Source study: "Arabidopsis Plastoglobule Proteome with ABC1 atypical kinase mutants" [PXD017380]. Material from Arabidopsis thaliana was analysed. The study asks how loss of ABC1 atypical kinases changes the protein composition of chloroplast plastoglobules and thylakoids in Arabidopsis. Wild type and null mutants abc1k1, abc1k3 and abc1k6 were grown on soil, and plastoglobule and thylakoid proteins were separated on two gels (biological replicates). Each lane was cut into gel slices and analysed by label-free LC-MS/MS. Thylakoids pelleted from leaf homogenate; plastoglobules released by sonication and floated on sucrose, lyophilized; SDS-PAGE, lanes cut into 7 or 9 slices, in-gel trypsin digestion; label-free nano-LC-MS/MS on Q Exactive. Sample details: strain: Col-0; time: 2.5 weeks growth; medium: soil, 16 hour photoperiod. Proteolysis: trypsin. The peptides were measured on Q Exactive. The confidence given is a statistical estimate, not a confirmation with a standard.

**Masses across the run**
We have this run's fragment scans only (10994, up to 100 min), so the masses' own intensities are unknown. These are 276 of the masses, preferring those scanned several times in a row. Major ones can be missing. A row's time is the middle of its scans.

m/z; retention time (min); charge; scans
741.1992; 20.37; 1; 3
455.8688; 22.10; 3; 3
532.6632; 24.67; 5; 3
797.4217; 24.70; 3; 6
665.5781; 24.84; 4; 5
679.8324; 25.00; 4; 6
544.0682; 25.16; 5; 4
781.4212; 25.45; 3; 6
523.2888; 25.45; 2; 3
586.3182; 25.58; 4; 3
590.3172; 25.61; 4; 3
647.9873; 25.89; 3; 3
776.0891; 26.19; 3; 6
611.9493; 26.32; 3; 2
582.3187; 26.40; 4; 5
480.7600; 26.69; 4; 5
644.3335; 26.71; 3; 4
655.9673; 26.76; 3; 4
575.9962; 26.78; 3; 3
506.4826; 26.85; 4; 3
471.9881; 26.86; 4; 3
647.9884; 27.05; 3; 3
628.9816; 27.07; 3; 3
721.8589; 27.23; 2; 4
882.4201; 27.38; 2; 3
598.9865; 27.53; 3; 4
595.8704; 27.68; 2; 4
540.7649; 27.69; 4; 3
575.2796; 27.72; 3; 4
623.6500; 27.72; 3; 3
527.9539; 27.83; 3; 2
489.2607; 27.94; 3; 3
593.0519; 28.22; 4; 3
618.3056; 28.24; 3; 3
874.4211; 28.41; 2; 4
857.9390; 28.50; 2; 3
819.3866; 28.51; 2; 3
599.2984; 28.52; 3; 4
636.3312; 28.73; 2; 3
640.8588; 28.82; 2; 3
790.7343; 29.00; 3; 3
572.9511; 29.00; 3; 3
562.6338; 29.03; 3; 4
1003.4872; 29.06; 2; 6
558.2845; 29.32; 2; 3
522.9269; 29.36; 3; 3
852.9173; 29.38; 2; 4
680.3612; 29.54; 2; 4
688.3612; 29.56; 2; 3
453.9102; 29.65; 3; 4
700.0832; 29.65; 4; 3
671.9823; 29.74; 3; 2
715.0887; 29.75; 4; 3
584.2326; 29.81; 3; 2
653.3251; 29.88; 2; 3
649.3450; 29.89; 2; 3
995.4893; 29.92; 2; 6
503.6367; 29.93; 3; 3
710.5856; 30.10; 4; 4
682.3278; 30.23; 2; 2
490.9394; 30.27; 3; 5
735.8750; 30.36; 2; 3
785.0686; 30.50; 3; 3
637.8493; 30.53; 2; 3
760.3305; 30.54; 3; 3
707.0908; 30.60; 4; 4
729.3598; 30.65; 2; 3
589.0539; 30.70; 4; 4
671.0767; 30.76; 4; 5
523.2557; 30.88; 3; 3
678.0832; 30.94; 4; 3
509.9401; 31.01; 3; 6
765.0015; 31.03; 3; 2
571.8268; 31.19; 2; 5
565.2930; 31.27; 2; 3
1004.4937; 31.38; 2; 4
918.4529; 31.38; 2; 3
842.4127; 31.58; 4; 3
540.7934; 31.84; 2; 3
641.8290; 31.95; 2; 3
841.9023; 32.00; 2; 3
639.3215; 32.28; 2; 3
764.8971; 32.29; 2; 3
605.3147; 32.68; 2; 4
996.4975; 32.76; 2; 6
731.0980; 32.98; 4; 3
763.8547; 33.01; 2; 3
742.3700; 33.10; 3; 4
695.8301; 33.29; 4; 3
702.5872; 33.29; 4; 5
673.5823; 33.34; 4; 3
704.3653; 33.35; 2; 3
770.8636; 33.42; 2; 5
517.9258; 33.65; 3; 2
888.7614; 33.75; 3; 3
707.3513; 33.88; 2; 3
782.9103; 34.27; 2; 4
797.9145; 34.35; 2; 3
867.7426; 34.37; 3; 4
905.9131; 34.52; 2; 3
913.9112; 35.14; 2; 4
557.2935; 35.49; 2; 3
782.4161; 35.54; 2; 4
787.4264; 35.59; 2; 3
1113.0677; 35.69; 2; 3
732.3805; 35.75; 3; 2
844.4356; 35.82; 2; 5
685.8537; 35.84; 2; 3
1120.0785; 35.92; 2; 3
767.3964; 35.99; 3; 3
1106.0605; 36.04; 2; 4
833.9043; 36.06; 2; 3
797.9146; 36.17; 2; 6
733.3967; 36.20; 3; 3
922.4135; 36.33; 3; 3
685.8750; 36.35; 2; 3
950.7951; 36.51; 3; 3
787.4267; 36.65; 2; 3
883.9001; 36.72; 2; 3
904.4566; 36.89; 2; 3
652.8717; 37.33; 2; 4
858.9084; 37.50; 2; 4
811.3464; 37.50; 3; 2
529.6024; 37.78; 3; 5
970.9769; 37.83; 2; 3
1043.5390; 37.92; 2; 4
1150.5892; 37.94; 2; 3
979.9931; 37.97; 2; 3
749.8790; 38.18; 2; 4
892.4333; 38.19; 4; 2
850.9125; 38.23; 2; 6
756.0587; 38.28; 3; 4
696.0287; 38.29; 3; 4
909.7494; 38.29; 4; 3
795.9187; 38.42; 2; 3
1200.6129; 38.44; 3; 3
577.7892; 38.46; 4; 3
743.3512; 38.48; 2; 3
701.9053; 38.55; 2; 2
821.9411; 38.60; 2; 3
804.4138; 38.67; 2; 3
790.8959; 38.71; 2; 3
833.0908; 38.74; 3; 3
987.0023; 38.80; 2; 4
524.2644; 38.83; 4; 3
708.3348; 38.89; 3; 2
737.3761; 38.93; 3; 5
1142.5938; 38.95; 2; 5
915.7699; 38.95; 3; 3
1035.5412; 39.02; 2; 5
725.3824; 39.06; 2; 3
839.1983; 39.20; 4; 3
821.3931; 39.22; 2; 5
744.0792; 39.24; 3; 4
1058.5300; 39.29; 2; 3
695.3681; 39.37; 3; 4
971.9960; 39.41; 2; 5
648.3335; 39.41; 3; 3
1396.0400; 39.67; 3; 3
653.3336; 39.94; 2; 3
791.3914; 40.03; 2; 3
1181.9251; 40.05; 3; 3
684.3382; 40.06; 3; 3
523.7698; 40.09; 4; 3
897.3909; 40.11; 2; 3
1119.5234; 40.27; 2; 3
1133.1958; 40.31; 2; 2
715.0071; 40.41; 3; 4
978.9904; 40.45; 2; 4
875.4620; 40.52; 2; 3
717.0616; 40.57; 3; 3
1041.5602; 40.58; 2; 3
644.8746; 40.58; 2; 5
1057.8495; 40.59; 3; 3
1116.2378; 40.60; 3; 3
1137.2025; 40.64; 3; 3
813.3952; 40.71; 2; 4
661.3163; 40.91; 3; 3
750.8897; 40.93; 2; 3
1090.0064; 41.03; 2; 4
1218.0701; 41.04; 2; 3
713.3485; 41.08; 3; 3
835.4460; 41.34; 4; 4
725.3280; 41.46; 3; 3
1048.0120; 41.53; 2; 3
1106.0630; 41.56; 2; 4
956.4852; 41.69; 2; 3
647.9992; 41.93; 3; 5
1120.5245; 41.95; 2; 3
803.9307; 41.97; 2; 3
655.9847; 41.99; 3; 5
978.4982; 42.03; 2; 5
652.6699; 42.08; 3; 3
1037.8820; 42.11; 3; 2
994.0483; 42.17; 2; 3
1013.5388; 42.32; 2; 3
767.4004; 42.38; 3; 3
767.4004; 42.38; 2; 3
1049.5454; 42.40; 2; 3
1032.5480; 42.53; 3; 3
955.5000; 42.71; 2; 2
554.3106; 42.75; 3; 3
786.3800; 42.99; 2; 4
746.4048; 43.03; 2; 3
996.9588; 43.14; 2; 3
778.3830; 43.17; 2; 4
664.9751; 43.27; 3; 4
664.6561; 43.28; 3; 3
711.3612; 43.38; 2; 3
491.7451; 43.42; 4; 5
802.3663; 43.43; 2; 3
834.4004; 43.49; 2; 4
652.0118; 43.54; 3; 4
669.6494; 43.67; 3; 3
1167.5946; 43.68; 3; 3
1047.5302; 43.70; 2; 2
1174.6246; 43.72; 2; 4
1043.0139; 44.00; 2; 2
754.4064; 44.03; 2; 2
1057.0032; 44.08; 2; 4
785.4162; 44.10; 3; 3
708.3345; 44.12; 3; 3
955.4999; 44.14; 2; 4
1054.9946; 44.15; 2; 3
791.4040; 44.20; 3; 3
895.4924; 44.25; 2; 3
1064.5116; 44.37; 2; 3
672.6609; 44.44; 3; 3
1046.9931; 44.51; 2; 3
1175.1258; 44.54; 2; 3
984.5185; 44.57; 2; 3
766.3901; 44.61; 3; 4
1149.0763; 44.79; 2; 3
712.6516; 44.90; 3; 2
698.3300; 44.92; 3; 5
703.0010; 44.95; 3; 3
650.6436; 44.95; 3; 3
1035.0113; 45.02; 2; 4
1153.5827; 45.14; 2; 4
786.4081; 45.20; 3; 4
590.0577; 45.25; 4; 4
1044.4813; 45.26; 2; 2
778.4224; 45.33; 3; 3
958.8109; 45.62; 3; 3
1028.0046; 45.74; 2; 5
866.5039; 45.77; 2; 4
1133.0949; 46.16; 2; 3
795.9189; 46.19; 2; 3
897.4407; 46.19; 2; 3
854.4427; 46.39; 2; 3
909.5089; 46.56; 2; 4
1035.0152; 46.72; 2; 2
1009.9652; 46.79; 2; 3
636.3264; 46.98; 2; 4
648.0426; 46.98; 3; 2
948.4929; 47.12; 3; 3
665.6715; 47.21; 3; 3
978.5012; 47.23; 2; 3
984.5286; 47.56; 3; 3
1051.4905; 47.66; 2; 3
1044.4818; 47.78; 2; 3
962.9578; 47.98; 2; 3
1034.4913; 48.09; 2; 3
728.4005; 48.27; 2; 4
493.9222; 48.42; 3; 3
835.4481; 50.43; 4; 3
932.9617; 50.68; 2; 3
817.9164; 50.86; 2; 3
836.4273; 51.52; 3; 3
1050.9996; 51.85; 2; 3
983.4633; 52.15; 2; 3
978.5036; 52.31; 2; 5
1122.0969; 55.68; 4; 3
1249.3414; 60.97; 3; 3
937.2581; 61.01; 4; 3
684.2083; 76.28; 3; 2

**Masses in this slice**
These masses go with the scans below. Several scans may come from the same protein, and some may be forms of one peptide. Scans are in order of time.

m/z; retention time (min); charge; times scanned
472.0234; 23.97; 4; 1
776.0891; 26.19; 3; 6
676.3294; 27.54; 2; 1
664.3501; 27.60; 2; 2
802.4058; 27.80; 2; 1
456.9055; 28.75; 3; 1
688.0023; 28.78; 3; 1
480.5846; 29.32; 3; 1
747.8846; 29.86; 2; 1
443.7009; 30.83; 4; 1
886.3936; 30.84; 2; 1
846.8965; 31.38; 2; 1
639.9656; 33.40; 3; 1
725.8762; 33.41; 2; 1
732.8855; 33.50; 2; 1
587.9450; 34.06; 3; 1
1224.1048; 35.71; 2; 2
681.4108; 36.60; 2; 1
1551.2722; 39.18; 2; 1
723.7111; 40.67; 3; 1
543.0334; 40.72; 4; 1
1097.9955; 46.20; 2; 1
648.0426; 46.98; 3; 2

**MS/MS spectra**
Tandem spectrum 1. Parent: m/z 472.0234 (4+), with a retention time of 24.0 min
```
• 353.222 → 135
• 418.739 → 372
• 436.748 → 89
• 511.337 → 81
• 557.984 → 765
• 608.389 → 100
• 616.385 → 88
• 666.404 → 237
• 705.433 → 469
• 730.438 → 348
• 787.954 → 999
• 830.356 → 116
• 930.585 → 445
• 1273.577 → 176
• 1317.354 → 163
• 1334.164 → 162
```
Ion assignments: 608.389 = y6; 705.433 = y7; 353.222 = y7^2; 930.585 = y9; 666.404 = y13^2; 730.438 = y15^2; 787.954 = y16^2; 557.984 = y17^3
Match: AAAPDGATATKPKPPPIGPK
Confidence: fairly high, 90%
Protein: Photosystem I reaction center subunit IV A, chloroplastic (PSAE1, Q9S831)

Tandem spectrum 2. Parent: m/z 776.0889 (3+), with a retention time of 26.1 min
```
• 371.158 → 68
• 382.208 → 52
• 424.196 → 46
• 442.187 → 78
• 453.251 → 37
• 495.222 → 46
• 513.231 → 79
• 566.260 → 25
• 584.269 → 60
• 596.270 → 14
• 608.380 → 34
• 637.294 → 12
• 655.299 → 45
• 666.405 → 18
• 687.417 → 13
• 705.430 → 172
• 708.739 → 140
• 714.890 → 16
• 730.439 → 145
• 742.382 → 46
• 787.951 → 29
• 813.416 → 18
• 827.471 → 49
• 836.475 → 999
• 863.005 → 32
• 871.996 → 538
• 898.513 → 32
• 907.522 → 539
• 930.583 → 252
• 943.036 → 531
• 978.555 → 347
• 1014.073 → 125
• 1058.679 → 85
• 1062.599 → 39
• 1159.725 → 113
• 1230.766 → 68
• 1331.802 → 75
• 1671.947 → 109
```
Against scan 1, this peptide measures about 441.18 Da heavier. Recurring here: that scan's y6, y7, y9, y13^2, y15^2 and y16^2.
Ion assignments: 608.380 = y6; 705.430 = y7; 930.583 = y9; 1058.679 = y10; 1159.725 = y11; 1230.766 = y12; 1331.802 = y13; 666.405 = y13^2; 730.439 = y15^2; 787.951 = y16^2; 1671.947 = y17; 836.475 = y17^2; 871.996 = y18^2; 907.522 = y19^2; 943.036 = y20^2; 978.555 = y21^2; 1014.073 = y22^2; 1062.599 = y23^2; 708.739 = y23^3; 371.158 = b4; 513.231 = b6; 584.269 = b7; 827.471 = y17-H2O^2; 898.513 = y19-H2O^2; 495.222 = b6-H2O; 566.260 = b7-H2O; 637.294 = b8-H2O; 382.208 = int PAAAA; 453.251 = int PAAAAA
Match: DSPAAAAAPDGATATKPKPPPIGPK
Confidence: high, 99%
Protein: Photosystem I reaction center subunit IV A, chloroplastic (PSAE1, Q9S831)

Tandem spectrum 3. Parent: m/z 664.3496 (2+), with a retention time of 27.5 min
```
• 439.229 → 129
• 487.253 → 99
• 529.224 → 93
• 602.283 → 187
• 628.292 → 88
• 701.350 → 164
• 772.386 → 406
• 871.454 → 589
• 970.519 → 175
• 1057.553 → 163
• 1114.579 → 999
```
Ion assignments: 487.253 = y4; 602.283 = y5; 701.350 = y6; 772.386 = y7; 871.454 = y8; 970.519 = y9; 1057.553 = y10; 1114.579 = y11; 439.229 = b5-H2O
Match: NVGSVVAVDQDPK
Confidence: high, 99%
Protein: Photosystem I reaction center subunit IV A, chloroplastic (PSAE1, Q9S831) (or a close relative)

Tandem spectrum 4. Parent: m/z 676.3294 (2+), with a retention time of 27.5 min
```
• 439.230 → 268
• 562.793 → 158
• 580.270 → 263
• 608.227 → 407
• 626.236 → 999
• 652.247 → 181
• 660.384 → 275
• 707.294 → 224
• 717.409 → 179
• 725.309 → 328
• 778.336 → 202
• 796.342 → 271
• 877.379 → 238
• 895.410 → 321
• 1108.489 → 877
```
Ion assignments: 626.236 = y5; 725.309 = y6; 796.342 = y7; 895.410 = y8; 1108.489 = b11; 608.227 = y5-H2O; 707.294 = y6-H2O; 778.336 = y7-H2O; 439.230 = b5-H2O
Match: NVGSVVAVDQDPK + an aluminium ion in place of three protons (+23.958 Da) (site open)
Confidence: low, 40%
Protein: Photosystem I reaction center subunit IV A, chloroplastic (PSAE1, Q9S831) (or a close relative), if the peptide is right

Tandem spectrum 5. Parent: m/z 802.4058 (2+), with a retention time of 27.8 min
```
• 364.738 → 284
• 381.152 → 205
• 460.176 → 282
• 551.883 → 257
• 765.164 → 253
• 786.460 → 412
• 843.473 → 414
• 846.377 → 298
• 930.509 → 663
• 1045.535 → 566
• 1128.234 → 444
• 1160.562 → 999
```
Ion assignments: 786.460 = y7; 843.473 = y8; 930.509 = y9; 1045.535 = y10; 1160.562 = y11
Match: TLTQDDSGPTTVNVR
Confidence: fairly high, 90%
Protein: Superoxide dismutase [Cu-Zn] 2, chloroplastic (CSD2, O78310)

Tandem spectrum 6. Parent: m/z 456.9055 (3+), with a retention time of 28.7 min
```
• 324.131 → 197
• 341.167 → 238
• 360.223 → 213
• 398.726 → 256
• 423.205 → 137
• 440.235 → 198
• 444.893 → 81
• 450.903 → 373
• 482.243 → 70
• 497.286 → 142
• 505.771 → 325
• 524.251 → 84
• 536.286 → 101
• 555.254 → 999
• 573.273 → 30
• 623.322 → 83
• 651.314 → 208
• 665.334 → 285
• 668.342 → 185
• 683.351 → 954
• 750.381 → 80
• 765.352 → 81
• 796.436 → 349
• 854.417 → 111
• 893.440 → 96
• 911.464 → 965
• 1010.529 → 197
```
Ion assignments: 360.223 = y3; 497.286 = y4; 683.351 = y6; 796.436 = y7; 398.726 = y7^2; 911.464 = y8; 1010.529 = y9; 505.771 = y9^2; 573.273 = b5; 665.334 = y6-H2O; 341.167 = b3-H2O; 440.235 = b4-H2O; 668.342 = b6-H2O; 854.417 = b8-H2O; 450.903 = prec-H2O^3; 324.131 = int EGH; 423.205 = int EGHV
Match: QMVVDIEGHVNK
Confidence: high, 99%
Protein: AT4G23670 protein (At4g23670, Q9SUR0)

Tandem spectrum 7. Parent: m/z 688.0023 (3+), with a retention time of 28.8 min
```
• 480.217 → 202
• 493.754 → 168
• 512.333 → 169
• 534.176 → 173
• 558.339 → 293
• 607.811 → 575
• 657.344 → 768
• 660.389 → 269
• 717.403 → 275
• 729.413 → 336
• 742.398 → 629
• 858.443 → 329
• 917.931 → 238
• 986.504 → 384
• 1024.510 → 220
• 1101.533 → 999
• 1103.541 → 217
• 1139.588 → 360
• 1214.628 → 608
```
Ion assignments: 558.339 = y5; 729.413 = y7; 858.443 = y8; 986.504 = y9; 493.754 = y9^2; 1101.533 = y10; 1214.628 = y11; 607.811 = y11^2; 657.344 = y12^2; 742.398 = y14^2
Match: YDDNAAVVIDQEGNPKGTR
Confidence: fairly high, 90%
Protein: Large ribosomal subunit protein uL14c (rpl14, P56792)

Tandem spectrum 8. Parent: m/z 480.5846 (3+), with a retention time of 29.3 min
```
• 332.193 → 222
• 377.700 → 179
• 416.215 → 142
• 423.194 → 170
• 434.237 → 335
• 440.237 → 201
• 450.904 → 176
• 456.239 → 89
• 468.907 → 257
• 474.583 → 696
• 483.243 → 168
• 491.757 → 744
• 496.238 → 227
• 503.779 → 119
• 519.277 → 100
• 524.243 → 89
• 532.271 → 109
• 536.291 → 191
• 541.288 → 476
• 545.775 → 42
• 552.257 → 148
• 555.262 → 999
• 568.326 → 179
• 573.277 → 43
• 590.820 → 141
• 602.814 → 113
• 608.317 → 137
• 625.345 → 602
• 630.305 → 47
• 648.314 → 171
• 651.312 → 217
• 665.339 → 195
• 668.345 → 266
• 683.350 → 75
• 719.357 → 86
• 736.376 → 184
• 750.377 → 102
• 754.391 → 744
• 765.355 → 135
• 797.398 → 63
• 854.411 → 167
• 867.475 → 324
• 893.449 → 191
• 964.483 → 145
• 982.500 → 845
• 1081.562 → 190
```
Compared with scan 6, this peptide measures about 71.04 Da heavier. Recurring here: scan 6's b5. Shifted by that mass, divided by the ion's charge: that scan's y4 to 568.326 (y5 here), y6 to 754.391 (y7 here), y7 to 867.475 (y8 here), y7^2 to 434.237 (y8^2 here), y8 to 982.500 (y9 here).
Ion assignments: 332.193 = y3; 568.326 = y5; 625.345 = y6; 754.391 = y7; 377.700 = y7^2; 867.475 = y8; 434.237 = y8^2; 982.500 = y9; 491.757 = y9^2; 1081.562 = y10; 541.288 = y10^2; 590.820 = y11^2; 573.277 = b5; 608.317 = y6-NH3; 736.376 = y7-H2O; 964.483 = y9-H2O; 483.243 = y9-NH3^2; 532.271 = y10-H2O^2; 440.237 = b4-H2O; 555.262 = b5-H2O; 668.345 = b6-H2O; 797.398 = b7-H2O; 854.411 = b8-H2O; 496.238 = b9-H2O^2; 545.775 = b10-H2O^2; 474.583 = prec-H2O^3
Match: QMVVDIEGHVNKA
Confidence: high, 99%
Protein: AT4G23670 protein (At4g23670, Q9SUR0)

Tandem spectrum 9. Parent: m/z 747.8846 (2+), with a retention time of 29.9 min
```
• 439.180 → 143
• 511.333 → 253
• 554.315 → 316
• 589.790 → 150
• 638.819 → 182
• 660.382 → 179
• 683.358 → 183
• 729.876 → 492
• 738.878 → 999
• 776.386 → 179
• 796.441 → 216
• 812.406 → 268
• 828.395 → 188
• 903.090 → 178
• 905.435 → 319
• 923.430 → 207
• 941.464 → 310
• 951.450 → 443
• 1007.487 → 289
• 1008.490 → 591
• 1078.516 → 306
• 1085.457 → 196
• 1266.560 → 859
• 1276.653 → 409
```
Ion assignments: 812.406 = y7; 941.464 = y8; 1078.516 = y9; 1276.653 = y11; 638.819 = y11^2; 554.315 = b5; 683.358 = b6; 796.441 = b7; 589.790 = b10^2; 923.430 = y8-H2O; 738.878 = prec-H2O^2
Match: AFVVHELKDDLGK, carrying an aluminium ion in place of three protons (+23.958 Da) at an undetermined site
Confidence: low, 40%
Protein: Superoxide dismutase [Cu-Zn] 2, chloroplastic (CSD2, O78310), if the peptide is right

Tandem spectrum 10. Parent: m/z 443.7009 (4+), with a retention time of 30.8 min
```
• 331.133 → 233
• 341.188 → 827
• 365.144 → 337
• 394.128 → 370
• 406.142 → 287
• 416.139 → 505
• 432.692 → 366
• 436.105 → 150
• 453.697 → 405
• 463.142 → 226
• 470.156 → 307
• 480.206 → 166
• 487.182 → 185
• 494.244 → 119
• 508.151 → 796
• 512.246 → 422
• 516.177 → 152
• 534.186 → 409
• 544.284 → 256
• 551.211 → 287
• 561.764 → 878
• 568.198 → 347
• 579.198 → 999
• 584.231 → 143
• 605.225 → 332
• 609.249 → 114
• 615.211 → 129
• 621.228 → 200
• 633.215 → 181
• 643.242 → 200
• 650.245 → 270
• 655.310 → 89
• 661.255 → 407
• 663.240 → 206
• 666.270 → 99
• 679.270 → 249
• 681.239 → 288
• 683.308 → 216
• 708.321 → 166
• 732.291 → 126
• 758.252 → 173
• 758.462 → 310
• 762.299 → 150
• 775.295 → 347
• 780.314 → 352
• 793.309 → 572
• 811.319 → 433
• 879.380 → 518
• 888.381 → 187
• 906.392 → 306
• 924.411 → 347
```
Ion assignments: 544.284 = y5; 811.319 = y7; 924.411 = y8; 512.246 = y9^2; 561.764 = y10^2; 394.128 = b3; 579.198 = b5; 650.245 = b6; 341.188 = y3-NH3; 655.310 = y6-NH3; 793.309 = y7-H2O; 906.392 = y8-H2O; 453.697 = y8-H2O^2; 633.215 = b6-NH3; 732.291 = b7-NH3; 551.211 = a5; 480.206 = int VID[Cation:Al]Q
Match: YDDNAAVVIDQEGNPK with an aluminium ion in place of three protons (+23.958 Da) (unlocalised)
Confidence: low, 40%
Protein: Large ribosomal subunit protein uL14c (rpl14, P56792), if the peptide is right

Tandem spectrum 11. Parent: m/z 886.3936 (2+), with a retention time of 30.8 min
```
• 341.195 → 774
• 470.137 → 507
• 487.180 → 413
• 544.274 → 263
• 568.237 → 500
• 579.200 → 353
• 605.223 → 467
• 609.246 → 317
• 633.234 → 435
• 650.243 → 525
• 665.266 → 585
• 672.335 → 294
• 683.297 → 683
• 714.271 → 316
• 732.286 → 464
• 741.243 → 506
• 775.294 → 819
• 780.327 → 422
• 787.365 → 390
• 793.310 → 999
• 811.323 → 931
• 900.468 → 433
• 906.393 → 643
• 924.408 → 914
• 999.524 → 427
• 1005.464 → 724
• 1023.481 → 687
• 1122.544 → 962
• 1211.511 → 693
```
Ion assignments: 544.274 = y5; 672.335 = y6; 811.323 = y7; 924.408 = y8; 1023.481 = y9; 1122.544 = y10; 579.200 = b5; 650.243 = b6; 793.310 = y7-H2O; 906.393 = y8-H2O; 1005.464 = y9-H2O; 732.286 = b7-NH3; 1211.511 = b11-NH3
Match: YDDNAAVVIDQEGNPK with an aluminium ion in place of three protons (+23.958 Da) (unlocalised)
Confidence: low, 40%
Protein: Large ribosomal subunit protein uL14c (rpl14, P56792), if the peptide is right

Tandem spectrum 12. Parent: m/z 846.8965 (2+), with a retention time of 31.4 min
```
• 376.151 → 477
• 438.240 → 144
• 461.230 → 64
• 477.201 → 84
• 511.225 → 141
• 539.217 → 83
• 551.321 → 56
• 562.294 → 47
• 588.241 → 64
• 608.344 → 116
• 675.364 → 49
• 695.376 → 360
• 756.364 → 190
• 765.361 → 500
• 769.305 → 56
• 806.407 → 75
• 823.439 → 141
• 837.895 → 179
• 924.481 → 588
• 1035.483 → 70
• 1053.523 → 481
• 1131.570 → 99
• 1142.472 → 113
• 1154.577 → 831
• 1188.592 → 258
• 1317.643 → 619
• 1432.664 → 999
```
Ion assignments: 438.240 = y3; 551.321 = y4; 608.344 = y5; 695.376 = y6; 823.439 = y7; 924.481 = y8; 1053.523 = y9; 1154.577 = y10; 1317.643 = y11; 1432.664 = y12; 765.361 = y13^2; 376.151 = b3; 539.217 = b4; 769.305 = b6; 1142.472 = b10; 806.407 = y7-NH3; 756.364 = y13-H2O^2; 511.225 = a4; 837.895 = prec-H2O^2; 477.201 = int PDYT
Match: YPDYTETQSGLQYK
Confidence: high, 99%
Protein: Peptidyl-prolyl cis-trans isomerase FKBP19, chloroplastic (FKBP19, Q9LYR5)

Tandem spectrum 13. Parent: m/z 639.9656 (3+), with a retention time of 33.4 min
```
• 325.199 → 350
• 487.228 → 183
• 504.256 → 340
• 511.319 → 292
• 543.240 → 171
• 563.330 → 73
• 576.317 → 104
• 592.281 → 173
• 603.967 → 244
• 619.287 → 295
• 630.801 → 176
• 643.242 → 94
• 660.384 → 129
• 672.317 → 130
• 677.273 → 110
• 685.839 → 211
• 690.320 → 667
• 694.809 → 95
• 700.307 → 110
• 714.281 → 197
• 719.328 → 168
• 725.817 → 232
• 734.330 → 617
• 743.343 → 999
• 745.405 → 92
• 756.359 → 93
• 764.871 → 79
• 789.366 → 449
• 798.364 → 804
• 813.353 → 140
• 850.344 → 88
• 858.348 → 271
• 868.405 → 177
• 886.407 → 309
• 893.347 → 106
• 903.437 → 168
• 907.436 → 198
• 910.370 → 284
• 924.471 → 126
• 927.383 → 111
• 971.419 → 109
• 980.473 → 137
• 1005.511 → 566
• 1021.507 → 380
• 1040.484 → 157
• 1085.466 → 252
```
Ion assignments: 504.256 = y5; 643.242 = y6; 714.281 = y7; 813.353 = y8; 927.383 = y9; 1040.484 = y10; 487.228 = y5-NH3; 910.370 = y9-NH3; 756.359 = y14-H2O^2
Match: M[Oxidation]IQPQTYLNVADNSGAR with an aluminium ion in place of three protons (+23.958 Da); the site is not settled
Confidence: very low, 25%
Lower-ranked matches: MIQP[Oxidation]QTYLNVADNSGAR + an aluminium ion in place of three protons (+23.958 Da) (site open) (very low, 15%)
Protein: Large ribosomal subunit protein uL14c (rpl14, P56792), if the peptide is right

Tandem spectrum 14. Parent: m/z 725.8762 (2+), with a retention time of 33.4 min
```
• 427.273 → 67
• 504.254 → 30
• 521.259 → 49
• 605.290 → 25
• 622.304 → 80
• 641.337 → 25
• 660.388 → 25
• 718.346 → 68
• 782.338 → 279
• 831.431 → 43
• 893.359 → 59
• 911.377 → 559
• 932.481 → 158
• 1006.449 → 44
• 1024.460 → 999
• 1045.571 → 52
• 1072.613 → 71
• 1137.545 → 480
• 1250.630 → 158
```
Ion assignments: 521.259 = y4; 622.304 = y5; 782.338 = y6; 911.377 = y7; 1024.460 = y8; 1137.545 = y9; 1250.630 = y10; 893.359 = y7-H2O; 1006.449 = y8-H2O
Match: VTIILEC[Carbamidomethyl]TSC[Carbamidomethyl]VR
Confidence: high, 99%
Protein: Large ribosomal subunit protein bL33c (rpl33, P56796)

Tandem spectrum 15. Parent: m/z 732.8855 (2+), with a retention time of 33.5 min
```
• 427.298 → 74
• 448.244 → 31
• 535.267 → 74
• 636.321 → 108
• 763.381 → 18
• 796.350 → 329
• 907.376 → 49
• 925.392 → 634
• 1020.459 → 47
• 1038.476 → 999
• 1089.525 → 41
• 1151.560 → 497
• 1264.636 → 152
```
Relative to scan 14, the neutral mass is about 14.02 Da heavier. Moved by the same mass: that scan's y4 to 535.267, y5 to 636.321, y6 to 796.350, y7 to 925.392, y8 to 1038.476.
Ion assignments: 448.244 = y3; 535.267 = y4; 636.321 = y5; 796.350 = y6; 925.392 = y7; 1038.476 = y8; 1151.560 = y9; 1264.636 = y10; 427.298 = b4; 907.376 = y7-H2O; 1020.459 = y8-H2O
Match: VTIILEC[Carbamidomethyl]TSC[Carbamidomethyl]VR[Methyl]
Confidence: fairly high, 85%
Protein: Large ribosomal subunit protein bL33c (rpl33, P56796)

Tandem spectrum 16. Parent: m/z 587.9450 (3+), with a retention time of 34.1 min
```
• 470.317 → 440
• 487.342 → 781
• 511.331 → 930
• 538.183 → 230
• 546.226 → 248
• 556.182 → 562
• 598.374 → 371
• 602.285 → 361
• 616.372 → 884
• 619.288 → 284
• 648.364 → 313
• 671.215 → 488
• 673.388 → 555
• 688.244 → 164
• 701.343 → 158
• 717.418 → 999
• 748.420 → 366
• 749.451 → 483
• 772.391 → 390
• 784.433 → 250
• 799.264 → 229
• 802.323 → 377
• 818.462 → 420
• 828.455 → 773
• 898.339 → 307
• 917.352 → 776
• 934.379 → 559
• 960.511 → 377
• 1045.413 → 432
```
Ion assignments: 616.372 = y5; 717.418 = y6; 960.511 = y8; 802.323 = b7; 917.352 = b8; 1045.413 = b9; 828.455 = y7-NH3
Match: FVSESVEDQTEQVLK plus an aluminium ion in place of three protons (+23.958 Da), site not determined
Confidence: low, 40%
Protein: Reactive Intermediate Deaminase A, chloroplastic (RIDA, Q94JQ4), if the peptide is right

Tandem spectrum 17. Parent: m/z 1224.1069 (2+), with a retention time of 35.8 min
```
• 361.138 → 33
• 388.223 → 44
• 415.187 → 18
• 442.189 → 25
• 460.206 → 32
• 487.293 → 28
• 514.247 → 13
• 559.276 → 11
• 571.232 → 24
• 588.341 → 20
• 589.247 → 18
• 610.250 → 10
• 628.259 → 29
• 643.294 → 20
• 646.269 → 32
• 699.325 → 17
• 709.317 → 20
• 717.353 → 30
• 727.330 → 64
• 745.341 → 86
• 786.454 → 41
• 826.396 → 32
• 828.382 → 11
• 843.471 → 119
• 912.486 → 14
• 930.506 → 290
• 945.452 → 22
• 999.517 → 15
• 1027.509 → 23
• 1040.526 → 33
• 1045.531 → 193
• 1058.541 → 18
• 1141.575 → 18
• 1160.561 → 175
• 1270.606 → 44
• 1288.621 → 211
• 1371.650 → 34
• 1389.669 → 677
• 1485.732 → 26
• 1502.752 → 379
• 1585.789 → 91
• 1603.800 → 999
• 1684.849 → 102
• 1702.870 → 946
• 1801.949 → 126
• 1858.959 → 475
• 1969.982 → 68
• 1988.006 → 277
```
Relative to scan 5, this peptide measures about 843.40 Da heavier. Shared peaks include scan 5's y7, y8, y9, y10 and y11.
Ion assignments: 786.454 = y7; 843.471 = y8; 930.506 = y9; 1045.531 = y10; 1160.561 = y11; 1288.621 = y12; 1389.669 = y13; 1502.752 = y14; 1603.800 = y15; 1702.870 = y16; 1801.949 = y17; 1858.959 = y18; 1988.006 = y19; 361.138 = b4; 460.206 = b5; 589.247 = b6; 646.269 = b7; 745.341 = b8; 945.452 = b10; 1058.541 = b11; 912.486 = y9-H2O; 1371.650 = y13-H2O; 1485.732 = y14-NH3; 1585.789 = y15-H2O; 1684.849 = y16-H2O; 1969.982 = y19-H2O; 628.259 = b7-H2O; 727.330 = b8-H2O; 826.396 = b9-H2O; 1040.526 = b11-H2O; 1141.575 = b12-H2O
Match: GTSDVEGVVTLTQDDSGPTTVNVR
Confidence: high, 99%
Protein: Superoxide dismutase [Cu-Zn] 2, chloroplastic (CSD2, O78310)

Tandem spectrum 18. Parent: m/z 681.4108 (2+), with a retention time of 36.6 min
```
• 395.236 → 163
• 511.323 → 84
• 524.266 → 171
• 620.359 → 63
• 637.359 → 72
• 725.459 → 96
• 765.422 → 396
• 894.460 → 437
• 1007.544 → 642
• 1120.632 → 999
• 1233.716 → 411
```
Ion assignments: 395.236 = y3; 637.359 = y5; 765.422 = y7; 894.460 = y8; 1007.544 = y9; 1120.632 = y10; 1233.716 = y11; 725.459 = b7
Match: KLLLEGAIETFK
Confidence: high, 99%
Protein: 6,7-dimethyl-8-ribityllumazine synthase, chloroplastic (At2g44050, O80575)

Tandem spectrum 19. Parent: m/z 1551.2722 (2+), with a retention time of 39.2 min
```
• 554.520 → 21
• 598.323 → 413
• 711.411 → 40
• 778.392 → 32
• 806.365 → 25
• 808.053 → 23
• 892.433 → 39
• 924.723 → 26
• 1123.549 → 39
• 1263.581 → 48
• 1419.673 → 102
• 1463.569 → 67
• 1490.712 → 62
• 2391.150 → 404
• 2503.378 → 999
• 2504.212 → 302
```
Ion assignments: 598.323 = y6; 711.411 = y7; 778.392 = b8; 892.433 = b9; 1263.581 = b13; 1419.673 = b15; 1490.712 = b16; 2391.150 = b24; 2504.212 = b25
Match: HAGDLGNINANADGVAETTIVDNQIPLTGPN
Confidence: low, 60%
Protein: Superoxide dismutase [Cu-Zn] 2, chloroplastic (CSD2, O78310), if the peptide is right

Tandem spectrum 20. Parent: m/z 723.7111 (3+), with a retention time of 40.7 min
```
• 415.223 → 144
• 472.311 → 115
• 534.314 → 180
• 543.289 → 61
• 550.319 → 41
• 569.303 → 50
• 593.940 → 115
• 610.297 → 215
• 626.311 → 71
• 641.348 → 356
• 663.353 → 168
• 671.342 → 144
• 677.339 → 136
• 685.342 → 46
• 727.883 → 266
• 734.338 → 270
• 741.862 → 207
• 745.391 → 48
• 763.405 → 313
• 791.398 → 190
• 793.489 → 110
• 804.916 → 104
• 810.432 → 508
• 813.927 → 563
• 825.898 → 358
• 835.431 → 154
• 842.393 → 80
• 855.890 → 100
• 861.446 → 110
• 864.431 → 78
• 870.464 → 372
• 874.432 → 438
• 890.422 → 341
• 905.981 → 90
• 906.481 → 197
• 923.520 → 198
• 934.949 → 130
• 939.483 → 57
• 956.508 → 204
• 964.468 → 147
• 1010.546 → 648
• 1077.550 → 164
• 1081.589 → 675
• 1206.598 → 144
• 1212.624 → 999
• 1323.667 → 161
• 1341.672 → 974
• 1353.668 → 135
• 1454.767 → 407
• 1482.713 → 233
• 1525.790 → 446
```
Ion assignments: 534.314 = y4; 663.353 = y5; 810.432 = y6; 923.520 = y7; 1010.546 = y8; 1081.589 = y9; 1212.624 = y10; 1341.672 = y11; 671.342 = y11^2; 1454.767 = y12; 727.883 = y12^2; 1525.790 = y13; 763.405 = y13^2; 813.927 = y14^2; 870.464 = y15^2; 905.981 = y16^2; 956.508 = y17^2; 543.289 = b6; 906.481 = y7-NH3; 1323.667 = y11-H2O; 804.916 = y14-H2O^2; 861.446 = y15-H2O^2; 626.311 = b7-H2O; 939.483 = b10-H2O; 415.223 = int ETAL
Match: GAETALTALEMASLFEHHLK
Confidence: high, 99%
Protein: 6,7-dimethyl-8-ribityllumazine synthase, chloroplastic (At2g44050, O80575)

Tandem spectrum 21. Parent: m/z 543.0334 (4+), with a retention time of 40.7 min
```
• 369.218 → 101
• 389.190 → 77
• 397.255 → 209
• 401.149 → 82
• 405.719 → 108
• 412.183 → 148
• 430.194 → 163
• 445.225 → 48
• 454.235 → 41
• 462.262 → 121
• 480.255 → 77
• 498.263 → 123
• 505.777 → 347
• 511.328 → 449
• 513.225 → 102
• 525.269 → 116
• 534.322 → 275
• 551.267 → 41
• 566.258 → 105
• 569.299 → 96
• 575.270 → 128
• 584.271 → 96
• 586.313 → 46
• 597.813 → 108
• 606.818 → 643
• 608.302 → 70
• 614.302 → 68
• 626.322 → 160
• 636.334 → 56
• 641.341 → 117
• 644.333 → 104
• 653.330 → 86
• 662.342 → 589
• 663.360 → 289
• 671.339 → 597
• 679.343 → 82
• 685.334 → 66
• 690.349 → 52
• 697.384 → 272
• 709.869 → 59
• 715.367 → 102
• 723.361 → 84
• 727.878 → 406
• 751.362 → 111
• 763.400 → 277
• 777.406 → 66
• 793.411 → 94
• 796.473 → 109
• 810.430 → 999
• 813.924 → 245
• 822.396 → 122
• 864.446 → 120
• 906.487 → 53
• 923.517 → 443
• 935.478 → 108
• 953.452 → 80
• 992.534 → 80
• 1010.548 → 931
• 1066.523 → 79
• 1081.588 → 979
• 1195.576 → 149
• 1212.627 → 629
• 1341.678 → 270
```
Same neutral mass as scan 20, in a different charge state and at about the same time. Recurring here: scan 20's y8, y9, y10, y11, y11^2, y12^2, y13^2 and y14^2.
Ion assignments: 397.255 = y3; 534.322 = y4; 663.360 = y5; 810.430 = y6; 405.719 = y6^2; 923.517 = y7; 462.262 = y7^2; 1010.548 = y8; 505.777 = y8^2; 1081.588 = y9; 1212.627 = y10; 606.818 = y10^2; 1341.678 = y11; 671.339 = y11^2; 727.878 = y12^2; 763.400 = y13^2; 813.924 = y14^2; 430.194 = b5; 644.333 = b7; 715.367 = b8; 793.411 = y6-NH3; 906.487 = y7-NH3; 992.534 = y8-H2O; 597.813 = y10-H2O^2; 412.183 = b5-H2O; 525.269 = b6-H2O; 626.322 = b7-H2O
Match: GAETALTALEMASLFEHHLK
Confidence: high, 99%
Protein: 6,7-dimethyl-8-ribityllumazine synthase, chloroplastic (At2g44050, O80575)

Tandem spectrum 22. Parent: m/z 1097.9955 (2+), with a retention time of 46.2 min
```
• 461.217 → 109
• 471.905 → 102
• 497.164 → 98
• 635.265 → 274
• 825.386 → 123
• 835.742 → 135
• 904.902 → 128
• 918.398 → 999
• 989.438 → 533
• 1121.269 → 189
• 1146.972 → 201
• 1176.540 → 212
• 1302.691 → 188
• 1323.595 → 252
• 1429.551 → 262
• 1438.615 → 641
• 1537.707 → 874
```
Ion assignments: 461.217 = y4; 635.265 = y5; 918.398 = y7; 989.438 = y8
Match: ADEPVFVDFWAPWC[Propionamide]GPC[Carbamidomethyl]K
Confidence: low, 40%
Protein: Thioredoxin M1, chloroplastic (At1g03680, O48737), if the peptide is right

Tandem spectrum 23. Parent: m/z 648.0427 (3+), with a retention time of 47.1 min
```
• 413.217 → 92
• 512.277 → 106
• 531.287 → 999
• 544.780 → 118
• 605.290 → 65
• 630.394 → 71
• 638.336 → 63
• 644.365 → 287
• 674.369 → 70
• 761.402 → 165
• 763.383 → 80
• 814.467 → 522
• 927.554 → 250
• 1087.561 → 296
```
Ion assignments: 531.287 = y5; 644.365 = y6; 814.467 = y8; 927.554 = y9; 413.217 = b4; 512.277 = b5
Match: ANNLVFLSGVLGLIPETGK
Confidence: fairly high, 90%
Protein: Reactive Intermediate Deaminase A, chloroplastic (RIDA, Q94JQ4)

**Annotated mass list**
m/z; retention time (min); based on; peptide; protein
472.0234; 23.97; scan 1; AAAPDGATATKPKPPPIGPK; PSAE1
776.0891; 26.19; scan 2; DSPAAAAAPDGATATKPKPPPIGPK; PSAE1
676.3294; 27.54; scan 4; NVGSVVAVDQDPK and an aluminium ion in place of three protons (+23.958 Da), position not fixed by the fragments (only a guess); PSAE1 (or a close relative), if the peptide is right
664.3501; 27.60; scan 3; NVGSVVAVDQDPK; PSAE1 (or a close relative)
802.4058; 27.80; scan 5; TLTQDDSGPTTVNVR; CSD2
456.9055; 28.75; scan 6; QMVVDIEGHVNK; AT4G23670 protein (Q9SUR0)
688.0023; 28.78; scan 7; YDDNAAVVIDQEGNPKGTR; rpl14
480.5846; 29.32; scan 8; QMVVDIEGHVNKA; AT4G23670 protein (Q9SUR0)
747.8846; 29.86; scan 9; AFVVHELKDDLGK, carrying an aluminium ion in place of three protons (+23.958 Da) at an undetermined site (only a guess); CSD2, if the peptide is right
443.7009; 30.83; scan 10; YDDNAAVVIDQEGNPK with an aluminium ion in place of three protons (+23.958 Da); the site is not settled (only a guess); rpl14, if the peptide is right
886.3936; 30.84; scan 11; YDDNAAVVIDQEGNPK with an aluminium ion in place of three protons (+23.958 Da) (unlocalised) (only a guess); rpl14, if the peptide is right
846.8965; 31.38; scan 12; YPDYTETQSGLQYK; FKBP19
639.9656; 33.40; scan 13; M[Oxidation]IQPQTYLNVADNSGAR + an aluminium ion in place of three protons (+23.958 Da) (site open) (only a guess); rpl14, if the peptide is right
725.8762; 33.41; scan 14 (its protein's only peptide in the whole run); VTIILEC[Carbamidomethyl]TSC[Carbamidomethyl]VR; rpl33 (rests on one peptide)
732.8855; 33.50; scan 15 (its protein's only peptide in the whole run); VTIILEC[Carbamidomethyl]TSC[Carbamidomethyl]VR[Methyl]; rpl33 (rests on one peptide)
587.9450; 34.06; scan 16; FVSESVEDQTEQVLK, carrying an aluminium ion in place of three protons (+23.958 Da) at an undetermined site (only a guess); RIDA, if the peptide is right
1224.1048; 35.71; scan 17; GTSDVEGVVTLTQDDSGPTTVNVR; CSD2
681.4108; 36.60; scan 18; KLLLEGAIETFK; At2g44050
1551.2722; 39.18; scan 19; HAGDLGNINANADGVAETTIVDNQIPLTGPN (uncertain); CSD2, if the peptide is right
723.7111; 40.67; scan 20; GAETALTALEMASLFEHHLK; At2g44050
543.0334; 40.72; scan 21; GAETALTALEMASLFEHHLK; At2g44050
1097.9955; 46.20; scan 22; ADEPVFVDFWAPWC[Propionamide]GPC[Carbamidomethyl]K (only a guess); At1g03680, if the peptide is right
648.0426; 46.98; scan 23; ANNLVFLSGVLGLIPETGK; RIDA

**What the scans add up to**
- Scans 1, 2 and 3: 3 peptides of Photosystem I reaction center subunit IV A, chloroplastic (PSAE1, Q9S831). These scans cover residues 58-82 and 99-111 of its 143 residues. 1 of the peptides could also come from a close relative. Scan 4 may belong here too.
- Scans 5 and 17: 2 peptides of Superoxide dismutase [Cu-Zn] 2, chloroplastic (CSD2, O78310). These scans cover residues 73-96 of its 216 residues. Scans 9 and 19 may belong here too.
- Scans 6 and 8: 2 peptides of AT4G23670 protein (At4g23670, Q9SUR0). These scans cover residues 139-151 of its 151 residues.
- Scans 18, 20 and 21: 2 peptides of 6,7-dimethyl-8-ribityllumazine synthase, chloroplastic (At2g44050, O80575). These scans cover residues 100-111 and 208-227 of its 227 residues.